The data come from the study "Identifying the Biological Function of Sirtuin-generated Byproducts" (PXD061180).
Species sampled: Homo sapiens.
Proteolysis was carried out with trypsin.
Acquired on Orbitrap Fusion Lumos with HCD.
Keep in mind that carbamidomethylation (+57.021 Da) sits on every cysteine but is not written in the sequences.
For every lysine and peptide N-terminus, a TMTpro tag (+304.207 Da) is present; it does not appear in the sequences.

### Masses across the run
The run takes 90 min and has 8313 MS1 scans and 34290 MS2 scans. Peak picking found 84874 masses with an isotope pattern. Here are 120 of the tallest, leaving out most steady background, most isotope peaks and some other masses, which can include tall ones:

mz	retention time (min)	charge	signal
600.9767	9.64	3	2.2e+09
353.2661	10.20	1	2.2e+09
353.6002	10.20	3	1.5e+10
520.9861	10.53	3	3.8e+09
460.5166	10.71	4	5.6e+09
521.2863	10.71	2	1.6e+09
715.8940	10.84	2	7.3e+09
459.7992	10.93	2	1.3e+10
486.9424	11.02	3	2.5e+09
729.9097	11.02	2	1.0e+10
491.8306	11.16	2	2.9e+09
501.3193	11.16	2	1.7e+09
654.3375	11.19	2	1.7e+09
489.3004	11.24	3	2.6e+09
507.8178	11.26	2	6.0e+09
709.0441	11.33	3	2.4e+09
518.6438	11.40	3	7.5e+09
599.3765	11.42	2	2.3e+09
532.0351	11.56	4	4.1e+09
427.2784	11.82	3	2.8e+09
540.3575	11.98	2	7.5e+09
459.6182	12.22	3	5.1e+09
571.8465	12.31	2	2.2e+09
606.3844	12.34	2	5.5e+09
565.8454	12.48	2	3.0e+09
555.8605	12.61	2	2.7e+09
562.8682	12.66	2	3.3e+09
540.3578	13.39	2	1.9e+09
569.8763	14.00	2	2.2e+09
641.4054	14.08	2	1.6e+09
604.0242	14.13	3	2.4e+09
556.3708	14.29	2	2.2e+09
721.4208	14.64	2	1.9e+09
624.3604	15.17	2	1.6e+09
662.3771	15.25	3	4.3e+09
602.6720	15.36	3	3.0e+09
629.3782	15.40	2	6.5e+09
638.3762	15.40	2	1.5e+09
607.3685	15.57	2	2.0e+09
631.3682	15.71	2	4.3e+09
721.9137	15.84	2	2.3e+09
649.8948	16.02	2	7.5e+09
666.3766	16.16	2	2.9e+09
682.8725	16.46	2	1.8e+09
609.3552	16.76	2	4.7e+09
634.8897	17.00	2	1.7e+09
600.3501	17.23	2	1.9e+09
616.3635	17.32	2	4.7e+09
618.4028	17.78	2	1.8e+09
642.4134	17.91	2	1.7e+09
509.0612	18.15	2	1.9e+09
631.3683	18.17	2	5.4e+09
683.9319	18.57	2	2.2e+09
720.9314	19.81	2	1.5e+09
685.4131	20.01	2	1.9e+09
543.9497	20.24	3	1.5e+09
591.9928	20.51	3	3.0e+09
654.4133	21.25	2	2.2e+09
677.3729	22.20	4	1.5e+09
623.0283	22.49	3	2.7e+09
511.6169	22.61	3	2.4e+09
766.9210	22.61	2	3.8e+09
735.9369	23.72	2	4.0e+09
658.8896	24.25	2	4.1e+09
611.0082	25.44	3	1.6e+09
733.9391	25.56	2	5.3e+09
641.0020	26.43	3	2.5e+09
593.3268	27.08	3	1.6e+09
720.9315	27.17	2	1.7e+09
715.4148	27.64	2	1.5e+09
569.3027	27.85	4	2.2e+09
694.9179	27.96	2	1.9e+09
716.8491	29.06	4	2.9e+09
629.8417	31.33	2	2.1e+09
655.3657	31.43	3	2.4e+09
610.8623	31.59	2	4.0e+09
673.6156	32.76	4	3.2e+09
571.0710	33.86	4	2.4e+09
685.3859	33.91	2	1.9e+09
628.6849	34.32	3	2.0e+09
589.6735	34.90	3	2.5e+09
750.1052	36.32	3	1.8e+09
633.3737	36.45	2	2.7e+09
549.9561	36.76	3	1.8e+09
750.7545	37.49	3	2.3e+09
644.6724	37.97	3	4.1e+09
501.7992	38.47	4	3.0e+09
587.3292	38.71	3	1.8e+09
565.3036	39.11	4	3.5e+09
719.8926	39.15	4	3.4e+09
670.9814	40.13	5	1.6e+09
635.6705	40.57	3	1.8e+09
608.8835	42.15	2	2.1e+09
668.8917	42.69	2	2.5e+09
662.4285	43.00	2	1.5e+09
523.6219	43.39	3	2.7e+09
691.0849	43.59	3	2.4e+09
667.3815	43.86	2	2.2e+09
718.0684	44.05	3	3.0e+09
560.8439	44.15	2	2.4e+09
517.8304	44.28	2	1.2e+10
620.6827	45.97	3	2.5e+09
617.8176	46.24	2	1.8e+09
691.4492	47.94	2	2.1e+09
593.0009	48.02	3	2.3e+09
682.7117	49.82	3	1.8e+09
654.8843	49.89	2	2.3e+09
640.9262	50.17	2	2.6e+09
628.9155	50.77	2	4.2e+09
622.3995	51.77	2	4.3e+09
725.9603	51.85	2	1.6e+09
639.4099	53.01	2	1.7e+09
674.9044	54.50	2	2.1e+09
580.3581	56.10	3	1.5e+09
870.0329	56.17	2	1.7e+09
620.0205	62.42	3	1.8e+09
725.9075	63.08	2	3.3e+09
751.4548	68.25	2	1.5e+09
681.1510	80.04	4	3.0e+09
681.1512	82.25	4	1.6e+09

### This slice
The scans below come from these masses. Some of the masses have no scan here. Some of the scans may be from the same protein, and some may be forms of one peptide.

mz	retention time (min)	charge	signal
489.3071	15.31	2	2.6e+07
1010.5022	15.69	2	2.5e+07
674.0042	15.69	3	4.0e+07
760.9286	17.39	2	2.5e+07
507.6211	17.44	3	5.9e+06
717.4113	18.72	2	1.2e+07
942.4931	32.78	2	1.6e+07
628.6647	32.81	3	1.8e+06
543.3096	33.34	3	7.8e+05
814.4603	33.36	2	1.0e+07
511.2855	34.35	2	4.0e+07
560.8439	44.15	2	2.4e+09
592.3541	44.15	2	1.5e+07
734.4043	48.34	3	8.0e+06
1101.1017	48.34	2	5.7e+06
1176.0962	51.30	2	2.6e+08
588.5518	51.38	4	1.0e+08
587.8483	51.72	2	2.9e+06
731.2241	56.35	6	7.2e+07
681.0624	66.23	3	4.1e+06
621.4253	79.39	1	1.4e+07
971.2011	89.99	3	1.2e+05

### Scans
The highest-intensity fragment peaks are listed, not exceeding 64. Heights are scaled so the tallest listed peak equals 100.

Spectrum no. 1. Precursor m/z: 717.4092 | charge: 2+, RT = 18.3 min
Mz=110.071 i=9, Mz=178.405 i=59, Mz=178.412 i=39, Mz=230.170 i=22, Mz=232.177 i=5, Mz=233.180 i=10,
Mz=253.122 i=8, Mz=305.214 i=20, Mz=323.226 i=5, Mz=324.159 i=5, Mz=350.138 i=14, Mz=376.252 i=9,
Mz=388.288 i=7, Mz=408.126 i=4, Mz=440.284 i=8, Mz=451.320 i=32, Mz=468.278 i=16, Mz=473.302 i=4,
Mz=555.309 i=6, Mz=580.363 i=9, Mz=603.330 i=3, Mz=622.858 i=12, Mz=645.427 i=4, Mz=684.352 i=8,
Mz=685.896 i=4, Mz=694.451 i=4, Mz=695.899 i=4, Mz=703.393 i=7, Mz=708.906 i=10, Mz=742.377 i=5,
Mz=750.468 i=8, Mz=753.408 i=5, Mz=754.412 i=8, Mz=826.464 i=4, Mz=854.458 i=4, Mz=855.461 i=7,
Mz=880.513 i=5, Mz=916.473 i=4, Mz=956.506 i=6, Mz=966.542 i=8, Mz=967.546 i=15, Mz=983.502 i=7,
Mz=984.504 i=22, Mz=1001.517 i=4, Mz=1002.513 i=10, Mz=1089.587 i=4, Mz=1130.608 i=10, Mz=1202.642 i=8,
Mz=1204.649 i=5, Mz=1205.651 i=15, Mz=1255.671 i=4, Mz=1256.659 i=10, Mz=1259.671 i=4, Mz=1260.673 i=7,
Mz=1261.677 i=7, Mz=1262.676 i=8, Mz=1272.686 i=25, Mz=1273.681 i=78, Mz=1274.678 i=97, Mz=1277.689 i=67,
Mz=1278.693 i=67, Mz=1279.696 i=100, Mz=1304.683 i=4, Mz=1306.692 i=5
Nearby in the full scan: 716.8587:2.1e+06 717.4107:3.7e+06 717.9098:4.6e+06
Rank 1: YSEGLEK
Conf.: 0.90
Peak identities: y1 = 451.320 | y2 = 580.363 | y4 = 750.468 | y6 = 966.542 | b1 = 468.278 | b2 = 555.309 | b3 = 684.352 | b5 = 854.458 | b6 = 983.502 | a1 = 440.284 | a5 = 826.464 | whole tag = 305.214

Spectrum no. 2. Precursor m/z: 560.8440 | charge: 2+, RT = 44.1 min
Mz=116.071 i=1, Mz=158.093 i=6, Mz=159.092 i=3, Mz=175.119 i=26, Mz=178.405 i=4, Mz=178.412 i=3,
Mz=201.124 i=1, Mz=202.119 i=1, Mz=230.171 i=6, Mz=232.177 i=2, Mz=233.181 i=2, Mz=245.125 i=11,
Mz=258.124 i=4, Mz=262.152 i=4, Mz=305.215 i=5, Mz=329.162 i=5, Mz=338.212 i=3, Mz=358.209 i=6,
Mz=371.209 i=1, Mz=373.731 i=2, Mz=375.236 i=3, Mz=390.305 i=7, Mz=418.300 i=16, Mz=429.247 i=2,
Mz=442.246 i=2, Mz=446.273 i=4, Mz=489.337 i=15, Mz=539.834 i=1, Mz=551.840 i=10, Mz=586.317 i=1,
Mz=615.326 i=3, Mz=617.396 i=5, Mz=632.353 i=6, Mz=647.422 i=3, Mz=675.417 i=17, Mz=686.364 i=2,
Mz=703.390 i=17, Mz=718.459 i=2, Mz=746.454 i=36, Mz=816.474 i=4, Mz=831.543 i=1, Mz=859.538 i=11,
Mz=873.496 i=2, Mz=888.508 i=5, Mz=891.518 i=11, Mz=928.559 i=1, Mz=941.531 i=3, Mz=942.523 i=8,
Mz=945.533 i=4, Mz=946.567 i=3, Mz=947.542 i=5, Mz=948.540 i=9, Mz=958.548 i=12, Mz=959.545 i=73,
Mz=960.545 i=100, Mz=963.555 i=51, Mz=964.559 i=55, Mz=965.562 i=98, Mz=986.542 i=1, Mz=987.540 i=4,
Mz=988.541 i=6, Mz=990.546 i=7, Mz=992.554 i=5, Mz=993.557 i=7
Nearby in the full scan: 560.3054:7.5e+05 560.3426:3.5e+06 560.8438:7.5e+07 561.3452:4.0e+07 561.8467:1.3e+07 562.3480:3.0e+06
Rank 1: IAWALSR
Conf.: 0.99
Peak identities: y1 = 175.119 | y2 = 262.152 | y3 = 375.236 | y4 = 446.273 | y5 = 632.353 | y6 = 703.390 | b1 = 418.300 | b2 = 489.337 | b3 = 675.417 | b4 = 746.454 | b5 = 859.538 | b6 = 946.567 | y1-NH3 = 158.093 | y2-NH3 = 245.125 | y3-NH3 = 358.209 | y4-NH3 = 429.247 | y5-NH3 = 615.326 | y6-NH3 = 686.364 | b6-H2O = 928.559 | a1 = 390.305 | a3 = 647.422 | a4 = 718.459 | a5 = 831.543 | p-H2O²⁺ = 551.840 | int(AWA) = 329.162 | int(WAL) = 371.209 | int(AWAL) = 442.246 | imm(W) = 159.092 | whole tag = 305.215

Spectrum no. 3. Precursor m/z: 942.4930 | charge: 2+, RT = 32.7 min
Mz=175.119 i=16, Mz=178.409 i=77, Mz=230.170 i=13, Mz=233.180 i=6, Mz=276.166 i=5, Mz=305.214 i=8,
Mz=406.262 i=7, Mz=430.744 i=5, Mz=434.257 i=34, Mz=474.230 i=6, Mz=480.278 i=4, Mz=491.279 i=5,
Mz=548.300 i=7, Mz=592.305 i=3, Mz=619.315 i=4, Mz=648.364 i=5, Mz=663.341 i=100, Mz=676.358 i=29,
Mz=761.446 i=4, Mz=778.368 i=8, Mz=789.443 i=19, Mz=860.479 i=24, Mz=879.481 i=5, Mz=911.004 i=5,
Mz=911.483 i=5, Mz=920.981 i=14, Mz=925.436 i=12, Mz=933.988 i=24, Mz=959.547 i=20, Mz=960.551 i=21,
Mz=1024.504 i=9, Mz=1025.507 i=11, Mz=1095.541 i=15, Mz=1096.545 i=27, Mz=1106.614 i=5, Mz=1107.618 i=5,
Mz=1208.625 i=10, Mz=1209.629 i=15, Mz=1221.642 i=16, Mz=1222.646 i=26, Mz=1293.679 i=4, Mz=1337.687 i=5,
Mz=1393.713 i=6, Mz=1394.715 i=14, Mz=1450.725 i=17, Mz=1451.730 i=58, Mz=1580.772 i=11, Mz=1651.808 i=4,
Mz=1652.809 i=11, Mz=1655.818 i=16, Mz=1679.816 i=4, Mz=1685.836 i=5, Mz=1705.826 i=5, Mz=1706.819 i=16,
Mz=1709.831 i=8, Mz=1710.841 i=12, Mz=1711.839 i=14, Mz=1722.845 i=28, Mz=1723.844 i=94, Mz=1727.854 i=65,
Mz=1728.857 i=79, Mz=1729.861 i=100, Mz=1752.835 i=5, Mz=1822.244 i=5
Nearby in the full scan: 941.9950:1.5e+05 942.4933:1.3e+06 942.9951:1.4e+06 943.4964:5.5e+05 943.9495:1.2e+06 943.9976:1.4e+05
Rank 1: EGGQIAVFDATNTTR
Conf.: 0.99
Peak identities: y1 = 175.119 | y2 = 276.166 | y5 = 592.305 | y6 = 663.341 | y7 = 778.368 | y8 = 925.436 | y9 = 1024.504 | y10 = 1095.541 | y11 = 1208.625 | y14 = 1450.725 | b1 = 434.257 | b2 = 491.279 | b3 = 548.300 | b4 = 676.358 | b5 = 789.443 | b6 = 860.479 | b7 = 959.547 | b8 = 1106.614 | b9 = 1221.642 | y4-NH3 = 474.230 | a1 = 406.262 | a4 = 648.364 | a5 = 761.446 | whole tag = 305.214 | b7+i = 960.551 | y9+i = 1025.507 | b8+i = 1107.618

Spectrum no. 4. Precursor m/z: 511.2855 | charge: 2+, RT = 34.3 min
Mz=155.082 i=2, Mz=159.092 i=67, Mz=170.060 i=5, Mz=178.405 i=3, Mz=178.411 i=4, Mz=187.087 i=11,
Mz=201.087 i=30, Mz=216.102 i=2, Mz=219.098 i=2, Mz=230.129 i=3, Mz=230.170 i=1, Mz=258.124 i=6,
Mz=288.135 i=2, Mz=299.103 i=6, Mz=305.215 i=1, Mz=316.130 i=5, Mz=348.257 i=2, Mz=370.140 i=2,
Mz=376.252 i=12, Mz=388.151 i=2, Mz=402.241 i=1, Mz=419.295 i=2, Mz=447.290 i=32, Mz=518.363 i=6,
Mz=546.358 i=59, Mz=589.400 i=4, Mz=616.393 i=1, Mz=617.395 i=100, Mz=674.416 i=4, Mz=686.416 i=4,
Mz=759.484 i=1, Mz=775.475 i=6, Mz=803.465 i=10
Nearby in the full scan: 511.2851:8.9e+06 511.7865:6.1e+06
Rank 1: AAVAWEA
Conf.: 0.95
Peak identities: y2 = 219.098 | b1 = 376.252 | b2 = 447.290 | b3 = 546.358 | b4 = 617.395 | y2-H2O = 201.087 | a1 = 348.257 | a2 = 419.295 | a3 = 518.363 | a4 = 589.400 | int(AW-CO) = 230.129 | int(AW) = 258.124 | int(WE-CO) = 288.135 | int(WE) = 316.130 | imm(W) = 159.092 | whole tag = 305.215

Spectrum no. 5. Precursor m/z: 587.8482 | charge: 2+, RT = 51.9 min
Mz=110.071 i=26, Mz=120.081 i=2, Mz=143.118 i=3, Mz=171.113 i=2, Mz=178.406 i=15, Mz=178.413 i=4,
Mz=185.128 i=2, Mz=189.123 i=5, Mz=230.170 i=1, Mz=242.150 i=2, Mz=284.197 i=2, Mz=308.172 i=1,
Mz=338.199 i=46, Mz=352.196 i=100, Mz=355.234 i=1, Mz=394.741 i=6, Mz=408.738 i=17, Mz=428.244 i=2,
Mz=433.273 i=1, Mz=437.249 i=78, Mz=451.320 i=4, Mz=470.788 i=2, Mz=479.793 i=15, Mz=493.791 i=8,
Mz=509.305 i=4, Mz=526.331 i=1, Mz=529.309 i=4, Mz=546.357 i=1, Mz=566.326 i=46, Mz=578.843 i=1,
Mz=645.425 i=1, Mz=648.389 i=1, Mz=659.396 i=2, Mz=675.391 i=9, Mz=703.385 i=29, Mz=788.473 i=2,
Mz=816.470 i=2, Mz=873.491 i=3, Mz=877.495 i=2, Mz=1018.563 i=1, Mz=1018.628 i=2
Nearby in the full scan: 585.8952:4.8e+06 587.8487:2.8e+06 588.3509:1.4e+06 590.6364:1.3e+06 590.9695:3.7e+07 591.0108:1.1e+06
Rank 1: GFGHIGIAV
Conf.: 0.99
Peak identities: y2 = 189.123 | b2 = 509.305 | b3 = 566.326 | b4 = 703.385 | b4²⁺ = 352.196 | b5 = 816.470 | b5²⁺ = 408.738 | b6 = 873.491 | b6²⁺ = 437.249 | b7²⁺ = 493.791 | b8²⁺ = 529.309 | y2-H2O = 171.113 | y3-H2O = 284.197 | b6-H2O²⁺ = 428.244 | a4 = 675.391 | a5 = 788.473 | p-H2O²⁺ = 578.843 | int(IA) = 185.128 | int(GIA) = 242.150 | int(GHI) = 308.172 | int(IGIA) = 355.234 | imm(H) = 110.071 | imm(F) = 120.081

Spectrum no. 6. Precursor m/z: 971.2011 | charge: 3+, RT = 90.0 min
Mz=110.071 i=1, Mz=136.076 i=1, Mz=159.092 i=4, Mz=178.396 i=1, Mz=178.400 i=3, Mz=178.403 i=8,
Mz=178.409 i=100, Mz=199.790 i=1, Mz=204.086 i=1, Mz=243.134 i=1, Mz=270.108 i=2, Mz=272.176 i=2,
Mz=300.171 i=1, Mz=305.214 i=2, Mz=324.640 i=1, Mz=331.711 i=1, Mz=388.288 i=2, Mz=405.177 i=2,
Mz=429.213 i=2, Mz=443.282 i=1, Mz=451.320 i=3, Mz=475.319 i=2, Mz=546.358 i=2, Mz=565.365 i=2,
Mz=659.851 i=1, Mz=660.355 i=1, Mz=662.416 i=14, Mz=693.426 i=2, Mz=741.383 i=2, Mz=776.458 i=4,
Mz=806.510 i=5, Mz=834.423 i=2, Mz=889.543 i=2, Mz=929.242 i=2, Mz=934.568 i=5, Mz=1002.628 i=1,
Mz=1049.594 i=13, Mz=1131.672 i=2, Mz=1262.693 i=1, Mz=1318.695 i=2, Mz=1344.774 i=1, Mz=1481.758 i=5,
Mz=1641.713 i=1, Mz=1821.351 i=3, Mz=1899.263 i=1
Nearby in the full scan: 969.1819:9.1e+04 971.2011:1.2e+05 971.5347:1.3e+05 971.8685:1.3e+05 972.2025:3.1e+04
Rank 1: GLAFIQDPDGYWIEILNPNK
Conf.: 0.99
Peak identities: y1 = 451.320 | y2 = 565.365 | y3 = 662.416 | y3²⁺ = 331.711 | y4 = 776.458 | y5 = 889.543 | y6 = 1002.628 | y7 = 1131.672 | b2 = 475.319 | b3 = 546.358 | b4 = 693.426 | b5 = 806.510 | b6 = 934.568 | b7 = 1049.594 | b10 = 1318.695 | b11 = 1481.758 | int(PDG) = 270.108 | int(WIE) = 429.213 | imm(Y) = 136.076 | imm(W) = 159.092 | whole tag = 305.214

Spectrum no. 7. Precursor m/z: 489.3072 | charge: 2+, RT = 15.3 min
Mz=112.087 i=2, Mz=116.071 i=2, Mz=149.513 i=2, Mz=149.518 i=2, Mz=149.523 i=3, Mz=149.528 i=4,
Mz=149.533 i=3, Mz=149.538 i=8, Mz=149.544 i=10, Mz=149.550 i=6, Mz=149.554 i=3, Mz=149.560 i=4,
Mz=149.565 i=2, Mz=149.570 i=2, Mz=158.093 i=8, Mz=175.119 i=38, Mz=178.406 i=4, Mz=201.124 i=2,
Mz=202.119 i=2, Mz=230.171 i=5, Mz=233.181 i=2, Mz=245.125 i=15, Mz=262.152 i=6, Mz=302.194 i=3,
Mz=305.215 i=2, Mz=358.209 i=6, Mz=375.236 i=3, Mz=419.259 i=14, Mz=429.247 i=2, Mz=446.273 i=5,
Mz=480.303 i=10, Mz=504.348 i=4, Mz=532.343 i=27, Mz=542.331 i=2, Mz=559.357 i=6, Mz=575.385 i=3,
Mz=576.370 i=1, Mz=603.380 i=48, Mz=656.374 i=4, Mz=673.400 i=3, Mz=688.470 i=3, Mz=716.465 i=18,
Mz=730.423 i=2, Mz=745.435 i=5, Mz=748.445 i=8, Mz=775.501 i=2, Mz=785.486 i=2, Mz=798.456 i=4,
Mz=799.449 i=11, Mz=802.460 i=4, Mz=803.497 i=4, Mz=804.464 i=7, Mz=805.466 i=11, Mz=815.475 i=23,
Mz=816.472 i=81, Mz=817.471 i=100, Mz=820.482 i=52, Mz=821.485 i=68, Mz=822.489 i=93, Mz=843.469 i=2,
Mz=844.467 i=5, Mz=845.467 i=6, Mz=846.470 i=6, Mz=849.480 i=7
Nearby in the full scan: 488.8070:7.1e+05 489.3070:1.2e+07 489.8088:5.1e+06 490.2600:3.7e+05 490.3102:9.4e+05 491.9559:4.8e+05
Rank 1: AAGVLSR
Conf.: 0.70
Peak identities: y1 = 175.119 | y2 = 262.152 | y3 = 375.236 | b4 = 603.380 | b5 = 716.465 | b6 = 803.497 | y1-NH3 = 158.093 | y2-NH3 = 245.125 | y3-NH3 = 358.209 | b6-H2O = 785.486 | a4 = 575.385 | a5 = 688.470 | a6 = 775.501 | p-H2O²⁺ = 480.303 | imm(R-NH3) = 112.087 | whole tag = 305.215

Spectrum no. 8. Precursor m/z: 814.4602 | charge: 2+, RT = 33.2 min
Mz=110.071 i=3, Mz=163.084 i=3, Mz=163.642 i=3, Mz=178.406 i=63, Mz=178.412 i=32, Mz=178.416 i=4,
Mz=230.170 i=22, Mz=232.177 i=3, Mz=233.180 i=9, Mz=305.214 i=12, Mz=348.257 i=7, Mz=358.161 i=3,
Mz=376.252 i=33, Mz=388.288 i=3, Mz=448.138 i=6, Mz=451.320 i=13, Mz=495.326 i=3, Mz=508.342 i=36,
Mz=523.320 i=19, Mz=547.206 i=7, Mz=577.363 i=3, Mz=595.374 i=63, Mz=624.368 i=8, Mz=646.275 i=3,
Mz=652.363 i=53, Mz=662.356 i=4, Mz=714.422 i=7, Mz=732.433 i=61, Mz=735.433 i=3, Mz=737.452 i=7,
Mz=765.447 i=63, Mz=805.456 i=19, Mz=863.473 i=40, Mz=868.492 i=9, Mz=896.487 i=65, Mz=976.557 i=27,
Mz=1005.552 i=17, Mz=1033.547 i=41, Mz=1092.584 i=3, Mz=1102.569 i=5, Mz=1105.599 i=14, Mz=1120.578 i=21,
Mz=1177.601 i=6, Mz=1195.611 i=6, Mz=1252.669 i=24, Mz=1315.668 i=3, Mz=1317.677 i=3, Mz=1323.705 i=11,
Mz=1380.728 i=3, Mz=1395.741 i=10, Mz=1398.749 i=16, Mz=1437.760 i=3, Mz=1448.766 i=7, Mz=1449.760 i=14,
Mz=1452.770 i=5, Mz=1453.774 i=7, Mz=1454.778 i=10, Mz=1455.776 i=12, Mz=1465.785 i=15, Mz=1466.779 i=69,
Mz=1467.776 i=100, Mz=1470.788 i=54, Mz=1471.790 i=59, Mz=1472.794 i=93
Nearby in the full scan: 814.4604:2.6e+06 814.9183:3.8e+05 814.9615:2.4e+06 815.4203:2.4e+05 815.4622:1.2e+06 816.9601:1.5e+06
Rank 1: AFELMHSGK
Conf.: 0.99
Peak identities: y1 = 451.320 | y2 = 508.342 | y3 = 595.374 | y4 = 732.433 | y5 = 863.473 | y6 = 976.557 | y7 = 1105.599 | y8 = 1252.669 | b1 = 376.252 | b2 = 523.320 | b3 = 652.363 | b4 = 765.447 | b5 = 896.487 | b6 = 1033.547 | b7 = 1120.578 | b8 = 1177.601 | y3-H2O = 577.363 | y4-H2O = 714.422 | b7-H2O = 1102.569 | a1 = 348.257 | a2 = 495.326 | a3 = 624.368 | a4 = 737.452 | a5 = 868.492 | a6 = 1005.552 | a7 = 1092.584 | p-H2O²⁺ = 805.456 | imm(H) = 110.071 | whole tag = 305.214

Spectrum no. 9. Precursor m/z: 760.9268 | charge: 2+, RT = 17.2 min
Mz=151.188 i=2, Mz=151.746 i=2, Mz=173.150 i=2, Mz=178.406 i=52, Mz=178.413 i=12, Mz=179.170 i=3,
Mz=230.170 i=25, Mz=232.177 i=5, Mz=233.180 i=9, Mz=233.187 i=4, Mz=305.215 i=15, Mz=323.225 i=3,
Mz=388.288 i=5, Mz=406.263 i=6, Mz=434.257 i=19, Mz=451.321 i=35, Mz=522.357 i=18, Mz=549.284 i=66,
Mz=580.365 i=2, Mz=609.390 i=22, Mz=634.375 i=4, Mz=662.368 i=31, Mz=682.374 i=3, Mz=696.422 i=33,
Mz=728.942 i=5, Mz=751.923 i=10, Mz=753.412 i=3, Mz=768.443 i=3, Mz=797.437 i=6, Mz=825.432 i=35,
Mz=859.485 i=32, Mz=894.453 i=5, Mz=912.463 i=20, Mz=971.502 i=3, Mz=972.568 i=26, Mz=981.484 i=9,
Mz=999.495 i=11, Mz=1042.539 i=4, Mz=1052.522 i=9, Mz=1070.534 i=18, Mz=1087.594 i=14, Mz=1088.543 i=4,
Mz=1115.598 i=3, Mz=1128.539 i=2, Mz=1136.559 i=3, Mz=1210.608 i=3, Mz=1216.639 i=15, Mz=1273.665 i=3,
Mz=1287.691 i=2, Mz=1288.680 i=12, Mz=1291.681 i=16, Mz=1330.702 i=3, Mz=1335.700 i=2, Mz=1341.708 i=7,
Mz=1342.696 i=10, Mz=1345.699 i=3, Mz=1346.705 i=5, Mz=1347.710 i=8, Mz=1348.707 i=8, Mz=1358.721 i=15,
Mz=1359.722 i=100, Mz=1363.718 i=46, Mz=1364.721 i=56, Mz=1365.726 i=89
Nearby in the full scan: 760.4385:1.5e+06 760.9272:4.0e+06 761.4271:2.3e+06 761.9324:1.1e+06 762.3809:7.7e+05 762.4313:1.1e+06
Rank 1: EDIYSSAK
Conf.: 0.99
Peak identities: y1 = 451.321 | y2 = 522.357 | y3 = 609.390 | y4 = 696.422 | y5 = 859.485 | y6 = 972.568 | y7 = 1087.594 | b1 = 434.257 | b2 = 549.284 | b3 = 662.368 | b4 = 825.432 | b5 = 912.463 | b6 = 999.495 | b7 = 1070.534 | b5-H2O = 894.453 | b6-H2O = 981.484 | b7-H2O = 1052.522 | a1 = 406.263 | a3 = 634.375 | a4 = 797.437 | a6 = 971.502 | a7 = 1042.539 | p-H2O²⁺ = 751.923 | whole tag = 305.215

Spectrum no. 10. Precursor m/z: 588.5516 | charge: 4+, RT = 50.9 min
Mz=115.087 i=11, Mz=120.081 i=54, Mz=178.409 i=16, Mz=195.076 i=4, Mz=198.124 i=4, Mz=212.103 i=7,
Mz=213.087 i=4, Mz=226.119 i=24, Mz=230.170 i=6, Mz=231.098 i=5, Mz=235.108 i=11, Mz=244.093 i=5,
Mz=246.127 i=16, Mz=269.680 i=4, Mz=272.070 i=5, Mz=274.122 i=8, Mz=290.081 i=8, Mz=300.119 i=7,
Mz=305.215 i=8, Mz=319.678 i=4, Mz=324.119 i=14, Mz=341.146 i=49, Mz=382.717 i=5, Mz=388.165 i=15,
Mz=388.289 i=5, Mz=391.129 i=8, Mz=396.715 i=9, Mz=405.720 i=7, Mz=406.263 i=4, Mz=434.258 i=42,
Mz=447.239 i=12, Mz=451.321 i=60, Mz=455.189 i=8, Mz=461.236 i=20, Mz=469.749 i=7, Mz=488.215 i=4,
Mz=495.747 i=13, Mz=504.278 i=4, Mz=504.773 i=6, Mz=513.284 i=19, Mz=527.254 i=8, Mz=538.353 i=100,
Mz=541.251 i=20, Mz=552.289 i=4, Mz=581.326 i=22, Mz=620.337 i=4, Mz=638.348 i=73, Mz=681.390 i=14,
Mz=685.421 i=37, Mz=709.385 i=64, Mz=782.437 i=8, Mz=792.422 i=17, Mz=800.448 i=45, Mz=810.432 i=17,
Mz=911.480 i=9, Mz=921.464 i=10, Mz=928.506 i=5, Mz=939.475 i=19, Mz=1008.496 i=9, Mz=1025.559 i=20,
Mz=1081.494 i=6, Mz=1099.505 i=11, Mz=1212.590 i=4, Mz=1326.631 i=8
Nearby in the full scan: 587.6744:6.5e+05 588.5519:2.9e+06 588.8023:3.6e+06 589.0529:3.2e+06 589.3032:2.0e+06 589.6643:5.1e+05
Rank 1: EFGATECINPQDFSK
Conf.: 0.99
Peak identities: y1 = 451.321 | y2 = 538.353 | y2²⁺ = 269.680 | y3 = 685.421 | y4 = 800.448 | y5 = 928.506 | y6 = 1025.559 | y6²⁺ = 513.284 | b1 = 434.258 | b2 = 581.326 | b3 = 638.348 | b4 = 709.385 | b5 = 810.432 | b6 = 939.475 | b7 = 1099.505 | b8 = 1212.590 | b9 = 1326.631 | y4-H2O = 782.437 | y5-NH3 = 911.480 | y6-H2O²⁺ = 504.278 | y6-NH3²⁺ = 504.773 | b3-H2O = 620.337 | b5-H2O = 792.422 | b6-H2O = 921.464 | b7-H2O = 1081.494 | a1 = 406.263 | a4 = 681.390 | int(PQ-CO) = 198.124 | int(NP) = 212.103 | int(TE-H2O) = 213.087 | int(PQ) = 226.119 | int(TE) = 231.098 | int(FS) = 235.108 | int(QD) = 244.093 | int(CI-CO) = 246.127 | int(EC-H2O) = 272.070 | int(CI) = 274.122 | int(EC) = 290.081 | int(PQD) = 341.146 | int(CIN) = 388.165 | int(TEC) = 391.129 | int(NPQD) = 455.189 | int(PQDF) = 488.215 | imm(F) = 120.081 | whole tag = 305.215

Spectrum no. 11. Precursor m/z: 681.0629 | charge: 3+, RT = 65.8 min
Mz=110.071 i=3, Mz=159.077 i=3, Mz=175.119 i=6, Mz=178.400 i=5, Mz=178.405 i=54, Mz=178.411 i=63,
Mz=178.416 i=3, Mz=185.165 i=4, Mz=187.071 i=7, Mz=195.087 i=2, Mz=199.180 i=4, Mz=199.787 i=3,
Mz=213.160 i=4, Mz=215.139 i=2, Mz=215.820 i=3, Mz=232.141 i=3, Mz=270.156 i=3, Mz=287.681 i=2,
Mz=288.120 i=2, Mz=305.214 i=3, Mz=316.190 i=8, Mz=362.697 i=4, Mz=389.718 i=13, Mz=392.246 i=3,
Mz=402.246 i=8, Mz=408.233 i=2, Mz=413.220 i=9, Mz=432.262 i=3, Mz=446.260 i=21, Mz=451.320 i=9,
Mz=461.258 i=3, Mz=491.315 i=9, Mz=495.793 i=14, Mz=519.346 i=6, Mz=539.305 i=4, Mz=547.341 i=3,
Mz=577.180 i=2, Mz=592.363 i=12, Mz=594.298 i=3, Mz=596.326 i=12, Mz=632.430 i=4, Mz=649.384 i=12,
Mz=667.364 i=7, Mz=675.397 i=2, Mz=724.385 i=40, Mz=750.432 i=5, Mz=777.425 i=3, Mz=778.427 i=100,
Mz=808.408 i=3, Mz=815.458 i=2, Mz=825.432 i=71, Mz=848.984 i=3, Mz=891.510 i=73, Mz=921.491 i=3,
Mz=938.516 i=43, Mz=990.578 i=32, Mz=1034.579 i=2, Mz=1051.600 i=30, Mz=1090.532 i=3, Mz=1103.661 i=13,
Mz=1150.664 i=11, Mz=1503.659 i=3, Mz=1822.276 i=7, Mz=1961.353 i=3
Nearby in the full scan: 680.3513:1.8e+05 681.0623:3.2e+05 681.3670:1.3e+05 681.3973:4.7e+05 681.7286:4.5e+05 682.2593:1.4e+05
Rank 1: SVTGEIVLITGAGHGIGR
Conf.: 0.99
Peak identities: y1 = 175.119 | y2 = 232.141 | y4 = 402.246 | y5 = 539.305 | y5²⁺ = 270.156 | y6 = 596.326 | y7 = 667.364 | y8 = 724.385 | y8²⁺ = 362.697 | y9 = 825.432 | y9²⁺ = 413.220 | y10 = 938.516 | y11 = 1051.600 | y12 = 1150.664 | b1 = 392.246 | b2 = 491.315 | b3 = 592.363 | b4 = 649.384 | b5 = 778.427 | b6 = 891.510 | b7 = 990.578 | b8 = 1103.661 | b15²⁺ = 848.984 | y9-NH3 = 808.408 | y10-NH3 = 921.491 | y11-NH3 = 1034.579 | a5 = 750.432 | int(TG) = 159.077 | int(IV-CO) = 185.165 | int(GE) = 187.071 | int(GH) = 195.087 | int(IV) = 213.160 | int(IT) = 215.139 | int(TGE) = 288.120 | imm(H) = 110.071 | whole tag = 305.214

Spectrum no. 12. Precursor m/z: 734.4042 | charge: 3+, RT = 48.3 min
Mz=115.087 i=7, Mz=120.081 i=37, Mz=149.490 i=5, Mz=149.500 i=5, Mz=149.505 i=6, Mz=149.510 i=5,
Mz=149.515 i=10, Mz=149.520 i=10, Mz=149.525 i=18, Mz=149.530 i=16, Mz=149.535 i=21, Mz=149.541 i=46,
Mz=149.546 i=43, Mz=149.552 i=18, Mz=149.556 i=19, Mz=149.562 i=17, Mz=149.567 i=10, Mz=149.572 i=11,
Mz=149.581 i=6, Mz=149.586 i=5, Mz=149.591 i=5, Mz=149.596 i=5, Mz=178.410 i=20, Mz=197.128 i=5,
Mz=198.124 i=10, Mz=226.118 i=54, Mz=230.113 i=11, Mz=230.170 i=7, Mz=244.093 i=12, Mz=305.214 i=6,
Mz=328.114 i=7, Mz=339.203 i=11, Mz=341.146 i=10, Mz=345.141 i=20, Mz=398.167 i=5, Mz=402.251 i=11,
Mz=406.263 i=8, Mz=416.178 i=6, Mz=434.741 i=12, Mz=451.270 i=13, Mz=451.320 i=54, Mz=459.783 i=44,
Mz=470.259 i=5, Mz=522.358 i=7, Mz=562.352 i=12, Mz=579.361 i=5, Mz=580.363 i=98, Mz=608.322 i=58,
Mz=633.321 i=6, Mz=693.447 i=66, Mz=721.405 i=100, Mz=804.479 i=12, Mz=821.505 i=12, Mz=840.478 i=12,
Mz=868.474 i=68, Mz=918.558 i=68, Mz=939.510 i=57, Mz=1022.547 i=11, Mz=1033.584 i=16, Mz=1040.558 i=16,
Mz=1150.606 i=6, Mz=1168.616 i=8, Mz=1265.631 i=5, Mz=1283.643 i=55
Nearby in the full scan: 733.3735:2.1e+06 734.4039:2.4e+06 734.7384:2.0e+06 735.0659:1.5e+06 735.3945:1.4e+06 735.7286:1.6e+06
Rank 1: TSDLFATQDPQIEK
Conf.: 0.99
Peak identities: y1 = 451.320 | y2 = 580.363 | y3 = 693.447 | y4 = 821.505 | y5 = 918.558 | y5²⁺ = 459.783 | y6 = 1033.584 | b1 = 406.263 | b3 = 608.322 | b4 = 721.405 | b5 = 868.474 | b6 = 939.510 | b7 = 1040.558 | b8 = 1168.616 | b9 = 1283.643 | y2-H2O = 562.352 | y4-NH3 = 804.479 | y4-H2O²⁺ = 402.251 | y5-NH3²⁺ = 451.270 | b7-H2O = 1022.547 | b8-H2O = 1150.606 | b9-H2O = 1265.631 | a5 = 840.478 | int(PQ-CO) = 198.124 | int(PQ) = 226.118 | int(TQ) = 230.113 | int(QD) = 244.093 | int(PQI) = 339.203 | int(QDP) = 341.146 | int(TQD) = 345.141 | int(ATQD) = 416.178 | imm(F) = 120.081 | whole tag = 305.214

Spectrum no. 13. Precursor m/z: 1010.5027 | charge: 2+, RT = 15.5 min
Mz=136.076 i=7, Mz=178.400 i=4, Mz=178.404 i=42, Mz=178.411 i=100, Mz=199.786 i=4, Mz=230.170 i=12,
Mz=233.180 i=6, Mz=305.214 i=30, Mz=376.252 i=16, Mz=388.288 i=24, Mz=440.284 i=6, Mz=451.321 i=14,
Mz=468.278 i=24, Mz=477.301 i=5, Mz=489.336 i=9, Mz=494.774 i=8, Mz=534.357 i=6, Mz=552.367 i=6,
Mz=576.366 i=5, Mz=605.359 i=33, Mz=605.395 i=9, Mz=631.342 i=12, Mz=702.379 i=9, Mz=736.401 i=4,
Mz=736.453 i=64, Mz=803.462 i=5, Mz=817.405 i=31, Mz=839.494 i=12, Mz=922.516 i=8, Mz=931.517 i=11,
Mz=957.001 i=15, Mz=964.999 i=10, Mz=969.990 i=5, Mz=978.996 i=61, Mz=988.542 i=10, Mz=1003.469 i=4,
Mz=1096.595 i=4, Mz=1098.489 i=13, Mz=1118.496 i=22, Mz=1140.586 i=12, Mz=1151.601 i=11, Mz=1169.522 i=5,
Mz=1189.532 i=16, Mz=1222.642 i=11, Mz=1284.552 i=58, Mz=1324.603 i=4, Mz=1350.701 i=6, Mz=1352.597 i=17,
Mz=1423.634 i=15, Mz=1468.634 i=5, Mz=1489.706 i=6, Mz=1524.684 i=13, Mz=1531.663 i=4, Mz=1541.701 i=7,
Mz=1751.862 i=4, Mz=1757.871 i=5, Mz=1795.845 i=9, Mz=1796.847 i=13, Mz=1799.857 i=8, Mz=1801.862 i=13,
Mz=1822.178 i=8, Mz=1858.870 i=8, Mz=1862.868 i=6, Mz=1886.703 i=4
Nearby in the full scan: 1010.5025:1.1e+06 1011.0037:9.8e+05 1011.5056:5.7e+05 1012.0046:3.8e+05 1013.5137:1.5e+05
Rank 1: ALSCCSDADPSTK
Conf.: 0.99
Peak identities: y1 = 451.321 | y2 = 552.367 | y4 = 736.453 | y6 = 922.516 | y11 = 1531.663 | b1 = 376.252 | b2 = 489.336 | b3 = 576.366 | b4 = 736.401 | b7 = 1098.489 | b8 = 1169.522 | b9 = 1284.552 | b11 = 1468.634 | y2-H2O = 534.357 | whole tag = 305.214

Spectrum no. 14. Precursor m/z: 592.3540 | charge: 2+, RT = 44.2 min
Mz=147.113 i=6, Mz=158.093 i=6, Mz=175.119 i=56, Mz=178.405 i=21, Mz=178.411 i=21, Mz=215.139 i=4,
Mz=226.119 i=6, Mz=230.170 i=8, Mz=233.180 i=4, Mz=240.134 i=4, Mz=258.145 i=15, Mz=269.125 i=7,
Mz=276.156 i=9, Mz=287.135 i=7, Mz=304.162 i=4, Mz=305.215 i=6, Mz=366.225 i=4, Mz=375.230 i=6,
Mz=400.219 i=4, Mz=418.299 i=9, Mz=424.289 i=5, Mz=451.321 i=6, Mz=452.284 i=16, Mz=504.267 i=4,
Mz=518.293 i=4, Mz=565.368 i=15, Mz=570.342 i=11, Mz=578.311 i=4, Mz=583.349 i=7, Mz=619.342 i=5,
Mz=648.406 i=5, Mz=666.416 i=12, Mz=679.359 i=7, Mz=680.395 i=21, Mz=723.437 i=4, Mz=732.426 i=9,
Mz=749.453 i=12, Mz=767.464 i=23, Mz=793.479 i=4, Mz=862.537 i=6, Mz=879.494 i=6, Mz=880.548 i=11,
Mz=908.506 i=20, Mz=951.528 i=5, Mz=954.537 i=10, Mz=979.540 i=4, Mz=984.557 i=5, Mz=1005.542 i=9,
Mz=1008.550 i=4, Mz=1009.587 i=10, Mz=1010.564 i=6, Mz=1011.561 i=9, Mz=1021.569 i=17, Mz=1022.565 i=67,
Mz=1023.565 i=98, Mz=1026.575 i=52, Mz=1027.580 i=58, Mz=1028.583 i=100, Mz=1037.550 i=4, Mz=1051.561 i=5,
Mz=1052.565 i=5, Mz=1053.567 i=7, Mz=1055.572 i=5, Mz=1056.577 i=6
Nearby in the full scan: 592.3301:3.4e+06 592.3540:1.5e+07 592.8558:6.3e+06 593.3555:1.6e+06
Rank 1: FLTTLER
Conf.: 0.99
Peak identities: y1 = 175.119 | y2 = 304.162 | y4 = 518.293 | y5 = 619.342 | y6 = 732.426 | b1 = 452.284 | b2 = 565.368 | b3 = 666.416 | b4 = 767.464 | b5 = 880.548 | b6 = 1009.587 | y1-NH3 = 158.093 | y2-NH3 = 287.135 | y3-NH3 = 400.219 | b3-H2O = 648.406 | b4-H2O = 749.453 | b5-H2O = 862.537 | a1 = 424.289 | p-H2O²⁺ = 583.349 | whole tag = 305.215

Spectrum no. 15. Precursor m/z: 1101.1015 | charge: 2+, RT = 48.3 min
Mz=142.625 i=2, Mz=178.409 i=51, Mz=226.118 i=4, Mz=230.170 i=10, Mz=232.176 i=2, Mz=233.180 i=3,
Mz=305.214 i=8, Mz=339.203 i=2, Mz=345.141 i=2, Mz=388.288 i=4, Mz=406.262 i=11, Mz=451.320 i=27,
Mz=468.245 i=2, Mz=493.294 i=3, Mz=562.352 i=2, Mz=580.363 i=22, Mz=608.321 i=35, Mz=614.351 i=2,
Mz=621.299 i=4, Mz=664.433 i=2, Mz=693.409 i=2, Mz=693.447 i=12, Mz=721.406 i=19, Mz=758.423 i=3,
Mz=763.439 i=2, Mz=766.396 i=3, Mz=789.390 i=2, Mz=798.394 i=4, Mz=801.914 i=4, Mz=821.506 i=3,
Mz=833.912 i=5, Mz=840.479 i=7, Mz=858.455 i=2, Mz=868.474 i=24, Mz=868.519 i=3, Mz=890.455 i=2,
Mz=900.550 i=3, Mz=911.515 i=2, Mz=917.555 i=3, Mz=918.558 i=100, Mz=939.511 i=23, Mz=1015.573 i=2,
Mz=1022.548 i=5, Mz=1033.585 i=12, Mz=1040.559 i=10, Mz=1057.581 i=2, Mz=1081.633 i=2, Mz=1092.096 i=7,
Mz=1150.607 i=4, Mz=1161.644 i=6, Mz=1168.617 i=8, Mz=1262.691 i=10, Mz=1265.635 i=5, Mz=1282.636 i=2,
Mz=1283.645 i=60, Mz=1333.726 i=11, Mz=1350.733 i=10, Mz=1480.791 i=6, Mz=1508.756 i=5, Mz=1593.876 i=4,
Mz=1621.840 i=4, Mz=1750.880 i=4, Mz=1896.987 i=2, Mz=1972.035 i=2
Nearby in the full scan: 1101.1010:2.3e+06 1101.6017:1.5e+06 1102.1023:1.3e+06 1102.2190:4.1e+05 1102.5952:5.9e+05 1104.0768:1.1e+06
Same neutral mass as scan 12, at another charge and at about the same time. Recurring here: that scan's b8, b9, y1, y2, y3, y4, y5 and y6.
Rank 1: TSDLFATQDPQIEK
Conf.: 0.99
Peak identities: y1 = 451.320 | y2 = 580.363 | y3 = 693.447 | y4 = 821.506 | y5 = 918.558 | y6 = 1033.585 | y7 = 1161.644 | y8 = 1262.691 | y9 = 1333.726 | y10 = 1480.791 | y11 = 1593.876 | b1 = 406.262 | b2 = 493.294 | b3 = 608.321 | b4 = 721.406 | b5 = 868.474 | b6 = 939.511 | b7 = 1040.559 | b8 = 1168.617 | b9 = 1283.645 | b11 = 1508.756 | b12 = 1621.840 | b13 = 1750.880 | y2-H2O = 562.352 | y5-H2O = 900.550 | y6-H2O = 1015.573 | b7-H2O = 1022.548 | b8-H2O = 1150.607 | b9-H2O = 1265.635 | a4 = 693.409 | a5 = 840.479 | a6 = 911.515 | p-H2O²⁺ = 1092.096 | int(PQ) = 226.118 | int(PQI) = 339.203 | int(TQD) = 345.141 | int(PQIE) = 468.245 | whole tag = 305.214

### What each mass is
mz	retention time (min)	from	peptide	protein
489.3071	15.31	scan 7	AAGVLSR (uncertain)	TTC12, if the peptide is right
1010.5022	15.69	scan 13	ALSCCSDADPSTK	GLO1
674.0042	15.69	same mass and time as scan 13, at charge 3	ALSCCSDADPSTK	GLO1
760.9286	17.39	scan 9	EDIYSSAK	HSD17B11
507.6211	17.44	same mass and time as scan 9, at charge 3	EDIYSSAK	HSD17B11
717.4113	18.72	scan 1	YSEGLEK	TTC12
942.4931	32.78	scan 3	EGGQIAVFDATNTTR	PFKFB3
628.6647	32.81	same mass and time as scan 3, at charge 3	EGGQIAVFDATNTTR	PFKFB3
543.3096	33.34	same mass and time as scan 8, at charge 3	AFELMHSGK	ADH5
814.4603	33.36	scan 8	AFELMHSGK	ADH5
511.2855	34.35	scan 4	AAVAWEA	ADH5
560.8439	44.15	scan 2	IAWALSR	GLO1
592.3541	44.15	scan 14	FLTTLER	HSD17B11
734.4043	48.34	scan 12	TSDLFATQDPQIEK	HSD17B11
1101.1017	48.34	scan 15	TSDLFATQDPQIEK	HSD17B11
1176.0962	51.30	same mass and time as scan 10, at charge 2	EFGATECINPQDFSK	ADH5
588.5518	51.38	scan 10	EFGATECINPQDFSK	ADH5
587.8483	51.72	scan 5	GFGHIGIAV	GLO1
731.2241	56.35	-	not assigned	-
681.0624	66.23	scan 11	SVTGEIVLITGAGHGIGR	HSD17B11
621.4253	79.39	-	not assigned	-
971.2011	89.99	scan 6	GLAFIQDPDGYWIEILNPNK	GLO1

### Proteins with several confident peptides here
- Scans 2, 5, 6 and 13: 4 peptides of Lactoylglutathione lyase (GLO1, Q04760). These scans cover residues 16-28, 89-95, 124-132 and 160-179 of its 184 residues.
- Scans 4, 8 and 10: 3 peptides of Alcohol dehydrogenase class-3 (ADH5, P11766). These scans cover residues 10-16, 234-248 and 358-366 of its 374 residues.
- Scans 9, 11, 12, 14 and 15: 4 peptides of Estradiol 17-beta-dehydrogenase 11 (HSD17B11, Q8NBQ5). These scans cover residues 33-50, 98-105, 126-139 and 265-271 of its 300 residues.